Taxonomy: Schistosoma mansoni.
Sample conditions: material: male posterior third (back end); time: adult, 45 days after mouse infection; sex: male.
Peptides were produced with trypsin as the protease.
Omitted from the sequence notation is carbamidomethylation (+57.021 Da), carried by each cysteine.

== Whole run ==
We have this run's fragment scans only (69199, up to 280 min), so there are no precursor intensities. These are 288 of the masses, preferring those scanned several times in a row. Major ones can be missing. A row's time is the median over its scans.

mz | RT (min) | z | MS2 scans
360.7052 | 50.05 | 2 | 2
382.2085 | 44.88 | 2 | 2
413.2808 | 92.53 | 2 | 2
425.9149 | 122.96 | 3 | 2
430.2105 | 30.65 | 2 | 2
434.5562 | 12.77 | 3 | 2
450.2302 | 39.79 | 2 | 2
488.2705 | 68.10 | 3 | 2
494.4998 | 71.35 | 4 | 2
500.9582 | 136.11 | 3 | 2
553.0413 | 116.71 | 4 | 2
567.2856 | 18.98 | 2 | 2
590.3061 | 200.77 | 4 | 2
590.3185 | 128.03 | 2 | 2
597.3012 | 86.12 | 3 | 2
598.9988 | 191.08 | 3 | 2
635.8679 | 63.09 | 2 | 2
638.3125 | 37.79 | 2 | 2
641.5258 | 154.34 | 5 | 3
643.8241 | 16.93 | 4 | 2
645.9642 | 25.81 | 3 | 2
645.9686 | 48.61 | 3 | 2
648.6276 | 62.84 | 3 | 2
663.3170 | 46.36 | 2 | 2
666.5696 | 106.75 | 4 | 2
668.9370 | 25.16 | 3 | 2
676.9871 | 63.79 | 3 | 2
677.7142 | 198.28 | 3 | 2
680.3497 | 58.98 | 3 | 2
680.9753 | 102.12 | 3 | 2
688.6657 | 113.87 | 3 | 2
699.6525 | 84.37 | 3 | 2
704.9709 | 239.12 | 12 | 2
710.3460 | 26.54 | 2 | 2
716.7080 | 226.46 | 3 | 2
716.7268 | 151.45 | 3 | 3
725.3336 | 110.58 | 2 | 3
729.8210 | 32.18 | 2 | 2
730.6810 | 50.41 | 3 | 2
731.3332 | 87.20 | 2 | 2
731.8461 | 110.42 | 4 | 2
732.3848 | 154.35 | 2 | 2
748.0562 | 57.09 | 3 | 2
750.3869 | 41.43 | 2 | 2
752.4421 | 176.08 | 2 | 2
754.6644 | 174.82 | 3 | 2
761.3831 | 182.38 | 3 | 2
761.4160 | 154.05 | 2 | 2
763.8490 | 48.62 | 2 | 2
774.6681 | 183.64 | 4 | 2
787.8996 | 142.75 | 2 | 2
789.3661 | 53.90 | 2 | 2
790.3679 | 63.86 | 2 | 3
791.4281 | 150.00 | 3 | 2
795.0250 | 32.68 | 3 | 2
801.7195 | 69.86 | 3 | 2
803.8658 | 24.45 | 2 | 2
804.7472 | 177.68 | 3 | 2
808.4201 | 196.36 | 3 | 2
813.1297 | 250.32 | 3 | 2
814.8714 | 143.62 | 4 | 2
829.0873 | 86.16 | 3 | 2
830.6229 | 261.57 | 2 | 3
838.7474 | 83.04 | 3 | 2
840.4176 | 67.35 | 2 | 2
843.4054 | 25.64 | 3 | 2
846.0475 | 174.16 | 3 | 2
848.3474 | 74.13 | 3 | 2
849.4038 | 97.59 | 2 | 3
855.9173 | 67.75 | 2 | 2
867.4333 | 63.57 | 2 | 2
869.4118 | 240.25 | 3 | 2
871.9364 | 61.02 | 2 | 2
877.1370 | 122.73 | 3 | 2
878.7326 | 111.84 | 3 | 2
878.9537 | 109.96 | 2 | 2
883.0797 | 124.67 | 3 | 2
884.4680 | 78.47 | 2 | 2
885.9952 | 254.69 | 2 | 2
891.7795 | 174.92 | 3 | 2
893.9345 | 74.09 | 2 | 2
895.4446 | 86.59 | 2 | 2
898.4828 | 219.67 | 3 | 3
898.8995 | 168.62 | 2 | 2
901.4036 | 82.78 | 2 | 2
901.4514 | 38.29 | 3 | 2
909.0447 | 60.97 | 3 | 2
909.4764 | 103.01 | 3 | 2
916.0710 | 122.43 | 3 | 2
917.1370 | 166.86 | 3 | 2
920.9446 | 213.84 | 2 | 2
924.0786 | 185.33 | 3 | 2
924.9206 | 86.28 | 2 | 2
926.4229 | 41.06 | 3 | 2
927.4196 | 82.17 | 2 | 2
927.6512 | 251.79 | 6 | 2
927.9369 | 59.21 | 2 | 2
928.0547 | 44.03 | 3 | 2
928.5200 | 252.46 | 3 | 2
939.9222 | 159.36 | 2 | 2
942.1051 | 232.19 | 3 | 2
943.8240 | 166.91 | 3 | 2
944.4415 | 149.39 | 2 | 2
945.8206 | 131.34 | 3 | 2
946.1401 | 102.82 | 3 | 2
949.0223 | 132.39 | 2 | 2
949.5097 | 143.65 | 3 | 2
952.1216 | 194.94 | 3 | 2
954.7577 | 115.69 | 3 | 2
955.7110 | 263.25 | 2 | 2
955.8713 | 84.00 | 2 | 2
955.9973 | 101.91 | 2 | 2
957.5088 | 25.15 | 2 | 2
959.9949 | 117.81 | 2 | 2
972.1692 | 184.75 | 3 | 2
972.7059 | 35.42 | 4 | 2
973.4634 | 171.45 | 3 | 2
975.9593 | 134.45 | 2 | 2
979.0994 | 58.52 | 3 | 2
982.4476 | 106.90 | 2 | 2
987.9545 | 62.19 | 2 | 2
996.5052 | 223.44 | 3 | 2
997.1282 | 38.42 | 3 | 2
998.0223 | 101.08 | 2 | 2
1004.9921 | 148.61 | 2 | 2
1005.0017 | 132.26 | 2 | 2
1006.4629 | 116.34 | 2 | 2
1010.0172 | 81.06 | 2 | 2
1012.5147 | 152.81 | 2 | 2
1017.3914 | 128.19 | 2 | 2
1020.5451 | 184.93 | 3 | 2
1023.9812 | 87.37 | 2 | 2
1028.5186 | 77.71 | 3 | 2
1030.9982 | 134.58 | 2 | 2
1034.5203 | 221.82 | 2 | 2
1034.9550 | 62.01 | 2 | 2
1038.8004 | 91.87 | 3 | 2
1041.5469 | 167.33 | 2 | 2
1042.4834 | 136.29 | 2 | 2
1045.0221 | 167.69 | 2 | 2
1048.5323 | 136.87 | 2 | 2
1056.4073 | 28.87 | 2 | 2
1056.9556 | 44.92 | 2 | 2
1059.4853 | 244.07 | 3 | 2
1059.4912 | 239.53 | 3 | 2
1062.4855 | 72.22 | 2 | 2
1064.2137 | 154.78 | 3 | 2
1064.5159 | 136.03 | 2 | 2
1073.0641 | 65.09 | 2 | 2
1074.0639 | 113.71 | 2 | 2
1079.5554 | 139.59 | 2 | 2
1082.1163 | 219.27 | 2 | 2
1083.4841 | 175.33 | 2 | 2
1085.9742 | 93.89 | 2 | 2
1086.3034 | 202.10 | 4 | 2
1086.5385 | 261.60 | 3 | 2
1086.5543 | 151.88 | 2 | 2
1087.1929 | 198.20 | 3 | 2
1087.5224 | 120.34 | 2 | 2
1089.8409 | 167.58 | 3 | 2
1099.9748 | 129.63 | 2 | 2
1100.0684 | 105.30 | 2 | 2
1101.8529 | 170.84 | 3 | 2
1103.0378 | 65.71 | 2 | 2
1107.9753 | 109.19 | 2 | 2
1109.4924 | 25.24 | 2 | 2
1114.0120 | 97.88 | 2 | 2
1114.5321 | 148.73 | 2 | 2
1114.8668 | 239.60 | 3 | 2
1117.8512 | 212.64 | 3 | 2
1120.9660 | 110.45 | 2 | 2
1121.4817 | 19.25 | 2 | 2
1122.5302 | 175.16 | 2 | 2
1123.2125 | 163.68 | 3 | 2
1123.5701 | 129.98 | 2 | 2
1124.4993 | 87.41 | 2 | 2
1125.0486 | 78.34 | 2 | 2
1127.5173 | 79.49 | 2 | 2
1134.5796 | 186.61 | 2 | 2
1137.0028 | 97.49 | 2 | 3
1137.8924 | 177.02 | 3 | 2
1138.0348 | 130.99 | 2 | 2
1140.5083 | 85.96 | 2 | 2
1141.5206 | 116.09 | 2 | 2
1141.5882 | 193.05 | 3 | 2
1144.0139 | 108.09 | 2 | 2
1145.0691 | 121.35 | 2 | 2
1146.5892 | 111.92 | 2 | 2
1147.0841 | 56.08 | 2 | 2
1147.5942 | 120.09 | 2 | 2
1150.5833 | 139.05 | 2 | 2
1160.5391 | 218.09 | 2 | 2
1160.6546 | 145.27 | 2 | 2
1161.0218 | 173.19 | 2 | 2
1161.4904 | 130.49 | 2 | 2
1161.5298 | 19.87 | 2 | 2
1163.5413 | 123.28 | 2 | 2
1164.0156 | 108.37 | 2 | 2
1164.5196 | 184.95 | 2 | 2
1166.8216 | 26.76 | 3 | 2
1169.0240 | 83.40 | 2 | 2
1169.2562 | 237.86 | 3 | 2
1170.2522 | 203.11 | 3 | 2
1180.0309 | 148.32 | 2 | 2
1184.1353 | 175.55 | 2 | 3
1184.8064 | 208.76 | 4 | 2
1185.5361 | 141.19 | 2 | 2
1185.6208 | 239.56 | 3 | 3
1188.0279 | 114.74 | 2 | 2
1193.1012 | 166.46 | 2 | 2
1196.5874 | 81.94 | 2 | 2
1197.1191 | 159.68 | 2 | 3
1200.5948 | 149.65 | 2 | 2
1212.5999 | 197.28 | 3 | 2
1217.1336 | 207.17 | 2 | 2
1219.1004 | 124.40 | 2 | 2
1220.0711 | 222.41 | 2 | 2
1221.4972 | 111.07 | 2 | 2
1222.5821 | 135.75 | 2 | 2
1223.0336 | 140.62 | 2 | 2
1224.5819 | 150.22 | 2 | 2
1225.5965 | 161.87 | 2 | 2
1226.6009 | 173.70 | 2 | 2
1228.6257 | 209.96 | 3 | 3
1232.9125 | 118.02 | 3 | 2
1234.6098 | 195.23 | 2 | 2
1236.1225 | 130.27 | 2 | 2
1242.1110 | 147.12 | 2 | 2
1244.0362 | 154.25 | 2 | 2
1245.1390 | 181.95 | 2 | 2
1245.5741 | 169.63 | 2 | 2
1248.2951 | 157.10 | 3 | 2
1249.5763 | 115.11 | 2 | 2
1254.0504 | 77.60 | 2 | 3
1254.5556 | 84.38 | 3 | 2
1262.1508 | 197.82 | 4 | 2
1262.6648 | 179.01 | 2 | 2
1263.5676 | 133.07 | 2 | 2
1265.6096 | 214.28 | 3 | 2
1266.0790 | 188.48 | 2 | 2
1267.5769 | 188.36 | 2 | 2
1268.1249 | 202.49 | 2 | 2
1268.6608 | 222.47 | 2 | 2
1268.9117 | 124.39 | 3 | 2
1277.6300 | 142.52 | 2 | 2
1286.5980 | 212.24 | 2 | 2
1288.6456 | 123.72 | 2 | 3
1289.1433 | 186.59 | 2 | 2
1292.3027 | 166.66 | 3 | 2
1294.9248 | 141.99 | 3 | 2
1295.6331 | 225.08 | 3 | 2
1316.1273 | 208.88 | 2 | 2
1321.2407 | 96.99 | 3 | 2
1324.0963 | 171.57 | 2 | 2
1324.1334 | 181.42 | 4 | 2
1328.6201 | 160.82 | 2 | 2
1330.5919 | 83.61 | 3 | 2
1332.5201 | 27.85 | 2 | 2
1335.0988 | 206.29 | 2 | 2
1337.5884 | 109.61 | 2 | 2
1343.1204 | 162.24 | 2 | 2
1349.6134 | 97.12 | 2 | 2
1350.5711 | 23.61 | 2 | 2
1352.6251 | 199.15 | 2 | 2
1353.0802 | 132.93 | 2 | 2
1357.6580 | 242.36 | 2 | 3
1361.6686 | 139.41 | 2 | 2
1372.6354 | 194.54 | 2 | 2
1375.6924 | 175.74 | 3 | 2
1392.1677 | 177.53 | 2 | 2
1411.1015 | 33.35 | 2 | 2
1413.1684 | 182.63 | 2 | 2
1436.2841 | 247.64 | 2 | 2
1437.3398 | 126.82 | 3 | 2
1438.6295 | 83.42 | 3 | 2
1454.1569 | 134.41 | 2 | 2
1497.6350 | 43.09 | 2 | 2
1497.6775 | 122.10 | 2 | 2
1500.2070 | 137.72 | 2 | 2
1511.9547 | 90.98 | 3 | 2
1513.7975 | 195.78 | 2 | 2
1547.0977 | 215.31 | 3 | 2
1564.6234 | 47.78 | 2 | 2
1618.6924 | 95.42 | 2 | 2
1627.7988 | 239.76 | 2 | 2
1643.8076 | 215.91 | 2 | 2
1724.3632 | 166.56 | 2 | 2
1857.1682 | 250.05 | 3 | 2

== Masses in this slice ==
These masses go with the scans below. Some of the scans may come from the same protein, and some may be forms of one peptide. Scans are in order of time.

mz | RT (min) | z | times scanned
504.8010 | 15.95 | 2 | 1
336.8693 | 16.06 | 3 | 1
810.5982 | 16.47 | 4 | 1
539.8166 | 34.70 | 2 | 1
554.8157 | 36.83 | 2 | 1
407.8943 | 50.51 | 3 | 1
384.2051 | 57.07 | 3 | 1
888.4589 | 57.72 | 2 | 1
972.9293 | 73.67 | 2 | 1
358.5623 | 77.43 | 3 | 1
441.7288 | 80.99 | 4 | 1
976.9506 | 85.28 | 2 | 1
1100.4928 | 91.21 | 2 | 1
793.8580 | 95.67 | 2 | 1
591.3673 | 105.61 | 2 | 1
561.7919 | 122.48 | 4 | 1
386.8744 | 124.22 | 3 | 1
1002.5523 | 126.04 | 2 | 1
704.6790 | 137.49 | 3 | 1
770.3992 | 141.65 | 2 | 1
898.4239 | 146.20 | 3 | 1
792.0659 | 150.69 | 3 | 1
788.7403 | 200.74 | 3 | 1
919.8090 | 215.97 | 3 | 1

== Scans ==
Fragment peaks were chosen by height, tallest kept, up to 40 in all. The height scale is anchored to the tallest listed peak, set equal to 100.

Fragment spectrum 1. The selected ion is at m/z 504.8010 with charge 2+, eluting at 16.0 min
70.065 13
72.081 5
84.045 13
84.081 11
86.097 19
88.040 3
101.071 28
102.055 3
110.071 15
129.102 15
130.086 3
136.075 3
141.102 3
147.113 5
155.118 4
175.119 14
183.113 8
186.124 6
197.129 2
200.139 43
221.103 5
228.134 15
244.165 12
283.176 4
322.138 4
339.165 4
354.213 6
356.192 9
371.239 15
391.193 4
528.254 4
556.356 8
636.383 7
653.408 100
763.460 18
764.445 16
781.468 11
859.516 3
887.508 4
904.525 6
Sequences that fit:
1) NLQPGKPVR (99%)
Assignments:
  70.065 immonium P
  72.081 immonium V
  84.045 immonium Q-NH3
  84.081 immonium K-NH3
  86.097 immonium L/I
  101.071 immonium Q
  175.119 y_1
  186.124 internal GK
  197.129 internal PV
  200.139 a_2
  228.134 b_2
  283.176 internal PGK
  339.165 b_3-NH3
  354.213 y_3-NH3
  356.192 b_3
  371.239 y_3
  556.356 y_5
  636.383 y_6-NH3
  653.408 y_6
  764.445 y_7-NH3
  781.468 y_7

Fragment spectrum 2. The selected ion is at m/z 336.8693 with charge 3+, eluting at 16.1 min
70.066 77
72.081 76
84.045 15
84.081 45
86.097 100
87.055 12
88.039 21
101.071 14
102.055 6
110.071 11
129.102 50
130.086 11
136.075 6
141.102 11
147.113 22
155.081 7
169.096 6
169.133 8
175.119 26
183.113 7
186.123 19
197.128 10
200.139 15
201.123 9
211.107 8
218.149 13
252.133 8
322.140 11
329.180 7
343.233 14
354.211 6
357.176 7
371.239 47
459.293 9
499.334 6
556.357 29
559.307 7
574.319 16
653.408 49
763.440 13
The same neutral mass as scan 1, in a different charge state and at about the same time. The peaks in common include scan 1's y_1, y_3, y_5 and y_6.
Sequences that fit:
1) NLQPGKPVR (99%)
Assignments:
  70.066 immonium P
  72.081 immonium V
  84.045 immonium Q-NH3
  84.081 immonium K-NH3
  86.097 immonium L/I
  87.055 a_1
  101.071 immonium Q
  155.081 internal PG
  169.133 internal PV-CO
  175.119 y_1
  186.123 y_3++
  197.128 internal PV
  200.139 a_2
  211.107 b_2-NH3
  354.211 y_3-NH3
  371.239 y_3
  499.334 y_4
  556.357 y_5
  653.408 y_6

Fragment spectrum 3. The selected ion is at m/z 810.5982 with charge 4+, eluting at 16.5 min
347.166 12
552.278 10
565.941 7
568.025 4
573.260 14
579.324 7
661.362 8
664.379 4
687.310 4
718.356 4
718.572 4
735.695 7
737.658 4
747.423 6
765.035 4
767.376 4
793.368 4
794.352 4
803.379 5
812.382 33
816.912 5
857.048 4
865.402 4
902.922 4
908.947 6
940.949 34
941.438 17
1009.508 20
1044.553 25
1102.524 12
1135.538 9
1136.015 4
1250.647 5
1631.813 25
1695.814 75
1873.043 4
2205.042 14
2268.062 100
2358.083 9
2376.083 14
Sequences that fit: no confident match

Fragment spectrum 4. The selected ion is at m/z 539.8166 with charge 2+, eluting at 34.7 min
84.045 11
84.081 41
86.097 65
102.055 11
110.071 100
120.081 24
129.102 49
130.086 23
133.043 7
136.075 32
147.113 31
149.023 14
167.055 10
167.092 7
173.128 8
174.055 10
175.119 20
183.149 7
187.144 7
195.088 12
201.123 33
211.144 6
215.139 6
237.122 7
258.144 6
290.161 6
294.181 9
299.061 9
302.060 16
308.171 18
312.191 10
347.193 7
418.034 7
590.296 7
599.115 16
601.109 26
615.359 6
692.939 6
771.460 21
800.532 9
Sequences that fit:
1) LGHPLTLAEK (90%)
Assignments:
  84.045 immonium E-H2O
  84.081 immonium K-NH3
  86.097 immonium L/I
  102.055 immonium E
  110.071 immonium H
  129.102 y_1-H2O
  130.086 y_1-NH3
  147.113 y_1
  258.144 y_2-H2O
  290.161 b_3-H2O
  294.181 internal PLT-H2O
  308.171 b_3
  312.191 internal PLT
  347.193 y_3
  771.460 y_7

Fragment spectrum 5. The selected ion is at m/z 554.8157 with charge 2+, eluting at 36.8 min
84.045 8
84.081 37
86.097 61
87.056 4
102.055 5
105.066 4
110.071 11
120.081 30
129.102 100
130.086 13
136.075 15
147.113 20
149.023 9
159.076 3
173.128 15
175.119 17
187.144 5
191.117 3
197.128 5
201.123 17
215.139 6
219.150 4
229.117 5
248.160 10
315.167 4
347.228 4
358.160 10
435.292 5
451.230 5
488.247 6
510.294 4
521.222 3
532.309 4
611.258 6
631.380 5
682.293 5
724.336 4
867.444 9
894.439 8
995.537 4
Sequences that fit:
1) LKDIEYVTK (99%)
Assignments:
  84.045 immonium E-H2O
  84.081 immonium K-NH3
  86.097 immonium L/I
  102.055 immonium E
  129.102 y_1-H2O
  130.086 y_1-NH3
  136.075 immonium Y
  147.113 y_1
  248.160 y_2
  347.228 y_3
  358.160 internal DIE
  510.294 y_4
  521.222 internal DIEY
  867.444 y_7
  995.537 y_8

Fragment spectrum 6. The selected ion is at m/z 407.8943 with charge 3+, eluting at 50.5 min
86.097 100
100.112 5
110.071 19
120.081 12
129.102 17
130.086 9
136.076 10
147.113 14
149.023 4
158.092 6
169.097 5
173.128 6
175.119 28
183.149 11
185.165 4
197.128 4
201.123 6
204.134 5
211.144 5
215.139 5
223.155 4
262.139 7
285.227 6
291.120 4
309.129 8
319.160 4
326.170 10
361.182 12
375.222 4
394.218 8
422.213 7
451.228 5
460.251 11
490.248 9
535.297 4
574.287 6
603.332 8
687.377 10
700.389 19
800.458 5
Sequences that fit:
1) LGNHILNVADR (99%)
Assignments:
  86.097 immonium L/I
  110.071 immonium H
  158.092 y_1-NH3
  175.119 y_1
  309.129 internal GNH
  361.182 y_3
  394.218 a_4
  422.213 b_4
  460.251 y_4
  535.297 b_5
  574.287 y_5
  687.377 y_6
  800.458 y_7

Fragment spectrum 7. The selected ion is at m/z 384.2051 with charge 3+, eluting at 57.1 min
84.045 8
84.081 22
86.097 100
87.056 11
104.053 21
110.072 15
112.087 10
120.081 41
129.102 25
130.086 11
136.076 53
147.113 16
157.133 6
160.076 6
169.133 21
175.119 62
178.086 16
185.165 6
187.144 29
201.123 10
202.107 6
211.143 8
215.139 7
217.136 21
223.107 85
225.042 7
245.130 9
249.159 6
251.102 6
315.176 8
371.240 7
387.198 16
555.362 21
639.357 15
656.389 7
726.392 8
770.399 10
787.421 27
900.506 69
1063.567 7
Sequences that fit:
1) SYLMLRPDR (99%)
Assignments:
  86.097 immonium L/I
  104.053 immonium M
  112.087 immonium R-NH3
  136.076 immonium Y
  175.119 y_1
  217.136 internal LM-CO
  223.107 a_2
  245.130 internal LM
  251.102 b_2
  387.198 y_3
  639.357 y_5-NH3
  656.389 y_5
  770.399 y_6-NH3
  787.421 y_6
  900.506 y_7
  1063.567 y_8

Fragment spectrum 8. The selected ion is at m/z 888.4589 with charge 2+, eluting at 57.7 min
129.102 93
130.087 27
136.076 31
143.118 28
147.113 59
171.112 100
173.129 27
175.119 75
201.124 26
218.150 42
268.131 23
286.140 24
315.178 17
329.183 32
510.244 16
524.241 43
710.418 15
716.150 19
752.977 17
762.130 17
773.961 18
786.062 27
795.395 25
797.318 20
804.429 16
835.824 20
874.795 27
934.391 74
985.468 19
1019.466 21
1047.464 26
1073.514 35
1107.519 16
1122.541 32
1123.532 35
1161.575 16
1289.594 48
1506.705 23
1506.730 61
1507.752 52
Sequences that fit:
1) VAVPSTVHCDHLIEAK (90%)
Assignments:
  129.102 y_1-H2O
  130.087 y_1-NH3
  143.118 a_2
  147.113 y_1
  171.112 b_2
  201.124 y_2-NH3
  218.150 y_2
  268.131 internal PST-H2O
  286.140 internal PST
  329.183 y_3-H2O
  710.418 y_6
  985.468 y_8
  1122.541 y_9
  1506.730 y_13

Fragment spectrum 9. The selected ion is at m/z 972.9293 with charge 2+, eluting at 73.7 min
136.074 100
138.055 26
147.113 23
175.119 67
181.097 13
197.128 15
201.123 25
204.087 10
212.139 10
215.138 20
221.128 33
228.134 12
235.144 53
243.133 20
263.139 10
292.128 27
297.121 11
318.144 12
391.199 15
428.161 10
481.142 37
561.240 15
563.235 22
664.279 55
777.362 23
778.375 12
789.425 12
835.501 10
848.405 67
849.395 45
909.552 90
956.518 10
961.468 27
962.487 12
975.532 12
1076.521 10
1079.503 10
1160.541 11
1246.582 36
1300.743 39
Sequences that fit:
1) TFSANNSM[Oxidation]DIALTNCNR (90%)
Assignments:
  175.119 y_1
  221.128 a_2
  318.144 b_3-H2O
  563.235 y_4
  664.279 y_5
  777.362 y_6
  848.405 y_7
  1076.521 y_9
  1246.582 y_11-CH4SO

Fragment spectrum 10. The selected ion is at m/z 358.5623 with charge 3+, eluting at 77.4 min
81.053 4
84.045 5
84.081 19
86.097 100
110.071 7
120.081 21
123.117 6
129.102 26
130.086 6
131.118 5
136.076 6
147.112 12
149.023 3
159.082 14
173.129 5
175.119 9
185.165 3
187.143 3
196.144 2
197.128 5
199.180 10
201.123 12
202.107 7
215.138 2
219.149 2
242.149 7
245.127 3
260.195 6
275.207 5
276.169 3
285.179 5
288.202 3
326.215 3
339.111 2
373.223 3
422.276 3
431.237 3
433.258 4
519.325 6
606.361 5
Sequences that fit:
1) LQLLSPFKK (99%)
Assignments:
  84.045 immonium Q-NH3
  84.081 immonium K-NH3
  86.097 immonium L/I
  120.081 immonium F
  129.102 y_1-H2O
  130.086 y_1-NH3
  147.112 y_1
  173.129 internal LS-CO
  201.123 internal LS
  242.149 b_2
  245.127 internal PF
  275.207 y_2
  276.169 internal FK
  373.223 internal PFK
  422.276 y_3
  519.325 y_4
  606.361 y_5

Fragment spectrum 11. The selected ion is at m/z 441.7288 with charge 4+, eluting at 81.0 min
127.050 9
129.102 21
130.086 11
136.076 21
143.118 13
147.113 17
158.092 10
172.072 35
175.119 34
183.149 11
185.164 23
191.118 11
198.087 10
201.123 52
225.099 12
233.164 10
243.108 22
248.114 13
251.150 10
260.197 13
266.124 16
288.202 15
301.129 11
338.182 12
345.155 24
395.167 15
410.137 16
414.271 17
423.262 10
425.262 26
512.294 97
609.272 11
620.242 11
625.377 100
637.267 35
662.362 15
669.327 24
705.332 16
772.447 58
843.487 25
Sequences that fit:
1) GAHEGQGLGNAFLSHIR (99%)
Assignments:
  158.092 y_1-NH3
  172.072 internal GN
  175.119 y_1
  198.087 b_4++
  201.123 internal LS
  225.099 internal SH
  243.108 internal GQG
  248.114 b_3-H2O
  251.150 internal HI
  266.124 b_3
  288.202 y_2
  338.182 internal LSH
  395.167 b_4
  425.262 y_3
  512.294 y_4
  609.272 a_7
  620.242 b_7-NH3
  625.377 y_5
  637.267 b_7
  772.447 y_6
  843.487 y_7

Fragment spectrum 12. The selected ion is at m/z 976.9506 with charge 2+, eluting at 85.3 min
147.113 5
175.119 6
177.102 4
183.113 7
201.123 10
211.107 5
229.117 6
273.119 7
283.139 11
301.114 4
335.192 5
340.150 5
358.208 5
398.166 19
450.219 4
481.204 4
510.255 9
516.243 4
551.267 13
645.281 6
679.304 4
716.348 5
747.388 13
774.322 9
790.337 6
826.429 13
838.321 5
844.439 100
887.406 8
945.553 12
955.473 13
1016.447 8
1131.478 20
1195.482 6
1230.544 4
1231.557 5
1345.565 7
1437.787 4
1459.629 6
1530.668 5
Sequences that fit:
1) GFDPGQDTYQPPVTDTSK (90%)
Assignments:
  147.113 y_1
  177.102 a_2
  183.113 internal VT-H2O
  201.123 internal VT
  283.139 internal PGQ
  301.114 internal GQD
  335.192 y_3
  398.166 internal DPGQ
  450.219 y_4
  510.255 internal PPVTD
  551.267 y_5
  747.388 y_7
  826.429 y_8-H2O
  844.439 y_8
  955.473 y_9-NH3

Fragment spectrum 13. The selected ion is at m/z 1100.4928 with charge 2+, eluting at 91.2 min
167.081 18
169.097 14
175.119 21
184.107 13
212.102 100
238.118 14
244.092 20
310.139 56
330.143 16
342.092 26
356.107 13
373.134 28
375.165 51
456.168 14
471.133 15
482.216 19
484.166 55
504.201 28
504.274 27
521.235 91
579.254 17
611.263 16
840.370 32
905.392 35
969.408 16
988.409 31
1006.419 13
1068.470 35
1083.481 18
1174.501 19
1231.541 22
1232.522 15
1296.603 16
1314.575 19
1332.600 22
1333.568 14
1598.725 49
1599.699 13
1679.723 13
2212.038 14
Sequences that fit:
1) ASPAPNETHYYTPSYPNYQ (90%)
Assignments:
  238.118 b_3-H2O
  310.139 y_2
  375.165 internal YPN
  504.201 y_4-NH3
  521.235 y_4
  579.254 internal PNETH
  840.370 b_15++
  1068.470 b_10
  1231.541 b_11
  1314.575 b_12-H2O
  1332.600 b_12
  1679.723 b_15

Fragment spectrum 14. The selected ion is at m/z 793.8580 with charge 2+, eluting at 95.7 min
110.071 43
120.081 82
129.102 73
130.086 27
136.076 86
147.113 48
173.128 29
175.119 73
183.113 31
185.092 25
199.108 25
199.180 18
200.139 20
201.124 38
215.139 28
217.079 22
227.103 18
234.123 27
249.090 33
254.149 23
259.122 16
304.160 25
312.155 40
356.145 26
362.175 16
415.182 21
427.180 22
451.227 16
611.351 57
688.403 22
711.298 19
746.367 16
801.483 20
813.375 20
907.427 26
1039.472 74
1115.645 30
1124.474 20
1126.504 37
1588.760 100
Sequences that fit:
1) LSEMSPEEATAYMK (90%)
Assignments:
  129.102 y_1-H2O
  130.086 y_1-NH3
  136.076 immonium Y
  147.113 y_1
  173.128 a_2
  183.113 b_2-H2O
  201.124 b_2
  312.155 b_3-H2O
  356.145 internal PEE
  427.180 internal PEEA
  813.375 y_7
  1039.472 y_9
  1126.504 y_10

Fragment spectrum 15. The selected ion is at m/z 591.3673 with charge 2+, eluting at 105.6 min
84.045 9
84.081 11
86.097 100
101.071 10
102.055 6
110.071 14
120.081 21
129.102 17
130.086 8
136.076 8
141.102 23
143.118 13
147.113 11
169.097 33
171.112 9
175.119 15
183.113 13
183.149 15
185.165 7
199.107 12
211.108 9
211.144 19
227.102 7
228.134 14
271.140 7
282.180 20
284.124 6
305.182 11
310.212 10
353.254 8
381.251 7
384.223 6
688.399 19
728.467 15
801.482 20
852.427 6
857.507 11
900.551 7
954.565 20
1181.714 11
Sequences that fit:
1) APLVIGVNLTGK (99%)
Assignments:
  84.081 immonium K-NH3
  86.097 immonium L/I
  129.102 y_1-H2O
  130.086 y_1-NH3
  141.102 a_2
  143.118 internal IG-CO
  147.113 y_1
  169.097 b_2
  171.112 internal IG
  183.149 internal PL-CO
  211.144 internal PL
  228.134 internal NL
  271.140 internal GVN
  282.180 b_3
  305.182 y_3
  310.212 internal PLV
  353.254 a_4
  381.251 b_4
  384.223 internal IGVN
  688.399 y_7
  801.482 y_8
  900.551 y_9

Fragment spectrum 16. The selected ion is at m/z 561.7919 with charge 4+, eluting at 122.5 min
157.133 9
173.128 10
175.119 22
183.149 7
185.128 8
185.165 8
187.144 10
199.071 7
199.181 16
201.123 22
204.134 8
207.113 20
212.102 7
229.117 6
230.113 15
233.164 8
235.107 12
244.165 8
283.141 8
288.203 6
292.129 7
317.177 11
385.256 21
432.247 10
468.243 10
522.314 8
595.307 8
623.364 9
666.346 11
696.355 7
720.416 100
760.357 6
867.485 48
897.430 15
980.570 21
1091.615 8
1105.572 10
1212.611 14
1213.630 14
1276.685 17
Sequences that fit: no reliable match

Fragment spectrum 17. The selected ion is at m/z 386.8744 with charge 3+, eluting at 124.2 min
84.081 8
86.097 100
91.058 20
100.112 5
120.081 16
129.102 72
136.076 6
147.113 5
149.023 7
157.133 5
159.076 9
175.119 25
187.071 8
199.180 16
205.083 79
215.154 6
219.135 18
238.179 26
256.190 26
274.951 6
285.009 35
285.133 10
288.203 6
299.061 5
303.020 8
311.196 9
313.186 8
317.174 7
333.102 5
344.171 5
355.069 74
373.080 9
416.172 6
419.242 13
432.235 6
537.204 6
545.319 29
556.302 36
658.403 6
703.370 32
Sequences that fit:
1) GVDAIFHMLR (99%)
Assignments:
  86.097 immonium L/I
  120.081 immonium F
  129.102 a_2
  175.119 y_1
  288.203 y_2
  416.172 internal FHM
  419.242 y_3
  556.302 y_4
  703.370 y_5

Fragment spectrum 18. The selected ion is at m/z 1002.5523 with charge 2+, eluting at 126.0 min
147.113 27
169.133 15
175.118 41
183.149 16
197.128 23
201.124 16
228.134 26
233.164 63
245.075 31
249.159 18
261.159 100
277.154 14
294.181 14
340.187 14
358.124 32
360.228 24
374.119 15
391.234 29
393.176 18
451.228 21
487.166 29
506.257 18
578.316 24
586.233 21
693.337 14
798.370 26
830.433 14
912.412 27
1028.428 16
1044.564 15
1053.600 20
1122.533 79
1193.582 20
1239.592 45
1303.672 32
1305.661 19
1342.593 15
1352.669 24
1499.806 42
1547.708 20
Sequences that fit:
1) IFVVNKPEILQCTAPFK (90%)
Assignments:
  147.113 y_1
  233.164 a_2
  261.159 b_2
  277.154 y_2-NH3
  294.181 y_2
  340.187 internal PEI
  360.228 b_3
  391.234 y_3
  1303.672 y_11

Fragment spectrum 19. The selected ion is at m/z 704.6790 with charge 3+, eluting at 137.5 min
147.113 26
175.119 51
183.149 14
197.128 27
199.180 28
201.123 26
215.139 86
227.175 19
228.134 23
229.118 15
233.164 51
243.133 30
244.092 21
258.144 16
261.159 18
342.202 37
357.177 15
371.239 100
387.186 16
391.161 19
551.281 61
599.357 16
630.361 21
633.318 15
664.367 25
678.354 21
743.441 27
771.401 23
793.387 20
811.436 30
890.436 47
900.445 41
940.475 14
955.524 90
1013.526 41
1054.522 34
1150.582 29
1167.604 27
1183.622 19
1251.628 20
Sequences that fit:
1) LFENEDITHIEGDIDPVR (99%)
Assignments:
  175.119 y_1
  233.164 a_2
  261.159 b_2
  371.239 y_3
  391.161 internal FEN
  599.357 y_5
  771.401 y_7
  900.445 y_8
  1013.526 y_9
  1150.582 y_10
  1251.628 y_11

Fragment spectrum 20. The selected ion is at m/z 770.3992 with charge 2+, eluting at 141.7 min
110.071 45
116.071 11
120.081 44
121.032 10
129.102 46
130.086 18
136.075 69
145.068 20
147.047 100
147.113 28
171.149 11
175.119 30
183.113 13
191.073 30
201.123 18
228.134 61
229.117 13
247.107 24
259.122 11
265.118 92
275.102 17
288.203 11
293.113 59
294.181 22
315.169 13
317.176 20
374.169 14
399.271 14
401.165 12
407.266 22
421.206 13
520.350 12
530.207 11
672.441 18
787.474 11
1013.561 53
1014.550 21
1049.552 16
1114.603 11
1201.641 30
Sequences that fit:
1) EYVVEDGDIILFK (99%)
Assignments:
  120.081 immonium F
  129.102 y_1-H2O
  130.086 y_1-NH3
  136.075 immonium Y
  147.113 y_1
  265.118 a_2
  275.102 b_2-H2O
  293.113 b_2
  294.181 y_2
  374.169 b_3-H2O
  401.165 internal VEDG
  407.266 y_3
  520.350 y_4
  787.474 y_7-H2O
  1049.552 y_9

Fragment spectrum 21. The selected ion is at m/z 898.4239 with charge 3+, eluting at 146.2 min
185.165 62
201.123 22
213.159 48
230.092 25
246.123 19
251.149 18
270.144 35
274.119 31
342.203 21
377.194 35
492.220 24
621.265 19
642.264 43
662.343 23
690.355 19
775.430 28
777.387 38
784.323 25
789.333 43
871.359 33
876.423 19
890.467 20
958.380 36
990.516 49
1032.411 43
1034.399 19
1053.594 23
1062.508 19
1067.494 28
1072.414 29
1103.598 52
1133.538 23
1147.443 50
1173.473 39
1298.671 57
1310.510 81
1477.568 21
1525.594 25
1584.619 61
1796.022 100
Sequences that fit:
1) AGWPLHISAGLIGSCTNSSYEDMAR (99%)
Assignments:
  377.194 y_3
  492.220 y_4
  621.265 y_5
  662.343 b_6
  775.430 b_7
  784.323 y_6
  871.359 y_7
  958.380 y_8
  990.516 b_10
  1103.598 b_11
  1173.473 y_10
  1477.568 y_13

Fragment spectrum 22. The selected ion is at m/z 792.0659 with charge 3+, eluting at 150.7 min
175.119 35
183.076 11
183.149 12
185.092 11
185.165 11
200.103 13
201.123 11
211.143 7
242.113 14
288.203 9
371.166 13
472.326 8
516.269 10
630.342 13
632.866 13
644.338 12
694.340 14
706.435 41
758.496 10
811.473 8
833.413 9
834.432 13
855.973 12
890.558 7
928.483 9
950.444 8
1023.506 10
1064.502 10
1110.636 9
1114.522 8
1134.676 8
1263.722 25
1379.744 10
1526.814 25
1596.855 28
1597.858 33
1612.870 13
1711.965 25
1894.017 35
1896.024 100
Sequences that fit:
1) IPIHNEEITYDELILM[Oxidation]MQR (35%)
2) IPIHNEEITYDELILMM[Oxidation]QR (20%)
Same sequence; the site is what is uncertain.
Assignments under the best match:
  175.119 y_1
  183.149 a_2
  211.143 b_2
  516.269 y_8-H2O++
  630.342 y_5-CH4SO
  694.340 y_5
  833.413 b_7
  928.483 b_8-H2O

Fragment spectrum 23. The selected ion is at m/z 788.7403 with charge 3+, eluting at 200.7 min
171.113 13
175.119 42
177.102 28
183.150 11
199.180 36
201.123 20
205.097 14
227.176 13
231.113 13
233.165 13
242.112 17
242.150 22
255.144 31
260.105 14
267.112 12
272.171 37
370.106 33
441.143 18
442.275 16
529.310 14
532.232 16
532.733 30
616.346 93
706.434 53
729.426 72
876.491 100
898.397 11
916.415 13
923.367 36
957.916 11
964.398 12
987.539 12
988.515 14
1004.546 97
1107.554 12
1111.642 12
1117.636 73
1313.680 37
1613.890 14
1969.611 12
Sequences that fit:
1) VAMQDATAQM[Oxidation]ALLQFISSGLPR (95%)
Assignments:
  171.113 b_2
  175.119 y_1
  199.180 internal LL-CO
  201.123 internal IS
  227.176 internal LL
  242.150 internal LQ
  255.144 y_2-NH3
  260.105 internal MQ
  272.171 y_2
  442.275 y_4
  529.310 y_5
  616.346 y_6
  729.426 y_7
  876.491 y_8
  898.397 b_9-H2O
  916.415 b_9
  987.539 y_9-NH3
  1004.546 y_9
  1117.636 y_10

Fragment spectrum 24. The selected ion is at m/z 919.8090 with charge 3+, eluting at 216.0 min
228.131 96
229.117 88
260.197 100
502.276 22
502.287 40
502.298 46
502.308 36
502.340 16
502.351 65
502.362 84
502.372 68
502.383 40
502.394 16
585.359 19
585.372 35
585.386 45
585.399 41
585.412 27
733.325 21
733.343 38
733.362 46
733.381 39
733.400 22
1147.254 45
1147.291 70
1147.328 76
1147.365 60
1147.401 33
Sequences that fit: none found

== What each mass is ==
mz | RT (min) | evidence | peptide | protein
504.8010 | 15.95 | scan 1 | NLQPGKPVR | Aconitate hydratase, mitochondrial (A0A3Q0KGR3)
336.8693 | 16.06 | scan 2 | NLQPGKPVR | Aconitate hydratase, mitochondrial (A0A3Q0KGR3)
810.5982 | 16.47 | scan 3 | unknown | -
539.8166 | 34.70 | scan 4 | LGHPLTLAEK | Aconitate hydratase, mitochondrial (A0A3Q0KGR3)
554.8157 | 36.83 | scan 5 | LKDIEYVTK | Obg-like ATPase 1 (G4VSL7)
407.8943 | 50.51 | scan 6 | LGNHILNVADR | Sugar nucleotide epimerase related (A0A3Q0KQB7)
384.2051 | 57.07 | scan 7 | SYLMLRPDR | Aconitate hydratase, mitochondrial (A0A3Q0KGR3)
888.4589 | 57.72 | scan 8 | VAVPSTVHCDHLIEAK | Aconitate hydratase, mitochondrial (A0A3Q0KGR3)
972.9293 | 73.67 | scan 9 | TFSANNSM[Oxidation]DIALTNCNR | Sugar nucleotide epimerase related (A0A3Q0KQB7)
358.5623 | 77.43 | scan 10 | LQLLSPFKK | Aconitate hydratase, mitochondrial (A0A3Q0KGR3)
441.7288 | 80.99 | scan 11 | GAHEGQGLGNAFLSHIR | Obg-like ATPase 1 (G4VSL7)
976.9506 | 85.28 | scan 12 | GFDPGQDTYQPPVTDTSK | Aconitate hydratase, mitochondrial (A0A3Q0KGR3)
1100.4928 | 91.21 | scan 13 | ASPAPNETHYYTPSYPNYQ | Sugar nucleotide epimerase related (A0A3Q0KQB7)
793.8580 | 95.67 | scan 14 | LSEMSPEEATAYMK | Obg-like ATPase 1 (G4VSL7)
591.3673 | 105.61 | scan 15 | APLVIGVNLTGK | Aconitate hydratase, mitochondrial (A0A3Q0KGR3)
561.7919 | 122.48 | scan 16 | unknown | -
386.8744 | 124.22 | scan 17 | GVDAIFHMLR | Obg-like ATPase 1 (G4VSL7)
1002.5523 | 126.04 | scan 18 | IFVVNKPEILQCTAPFK | Sugar nucleotide epimerase related (A0A3Q0KQB7)
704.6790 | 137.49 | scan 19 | LFENEDITHIEGDIDPVR | Obg-like ATPase 1 (G4VSL7)
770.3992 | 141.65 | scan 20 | EYVVEDGDIILFK | Obg-like ATPase 1 (G4VSL7)
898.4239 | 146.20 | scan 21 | AGWPLHISAGLIGSCTNSSYEDMAR | Aconitate hydratase, mitochondrial (A0A3Q0KGR3)
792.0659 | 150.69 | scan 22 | IPIHNEEITYDELILM[Oxidation]MQR (only a guess) | Sugar nucleotide epimerase related (A0A3Q0KQB7), if the peptide is right
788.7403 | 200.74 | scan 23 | VAMQDATAQM[Oxidation]ALLQFISSGLPR | Aconitate hydratase, mitochondrial (A0A3Q0KGR3)
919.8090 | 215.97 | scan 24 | unknown | -

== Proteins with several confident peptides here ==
- Scans 1, 2, 4, 7, 8, 10, 12, 15, 21 and 23: 9 peptides of Aconitate hydratase, mitochondrial (A0A3Q0KGR3). These scans cover residues 52-61, 80-126, 219-230, 365-389, 530-547, 559-567 and 725-733 of its 777 residues.
- Scans 5, 11, 14, 17, 19 and 20: 6 peptides of Obg-like ATPase 1 (G4VSL7). These scans cover residues 98-142, 153-161, 269-282 and 372-384 of its 396 residues.
- Scans 6, 9, 13 and 18: 4 peptides of Sugar nucleotide epimerase related (A0A3Q0KQB7). These scans cover residues 84-100, 125-135, 139-155 and 494-512 of its 512 residues. Scan 22 may belong here too.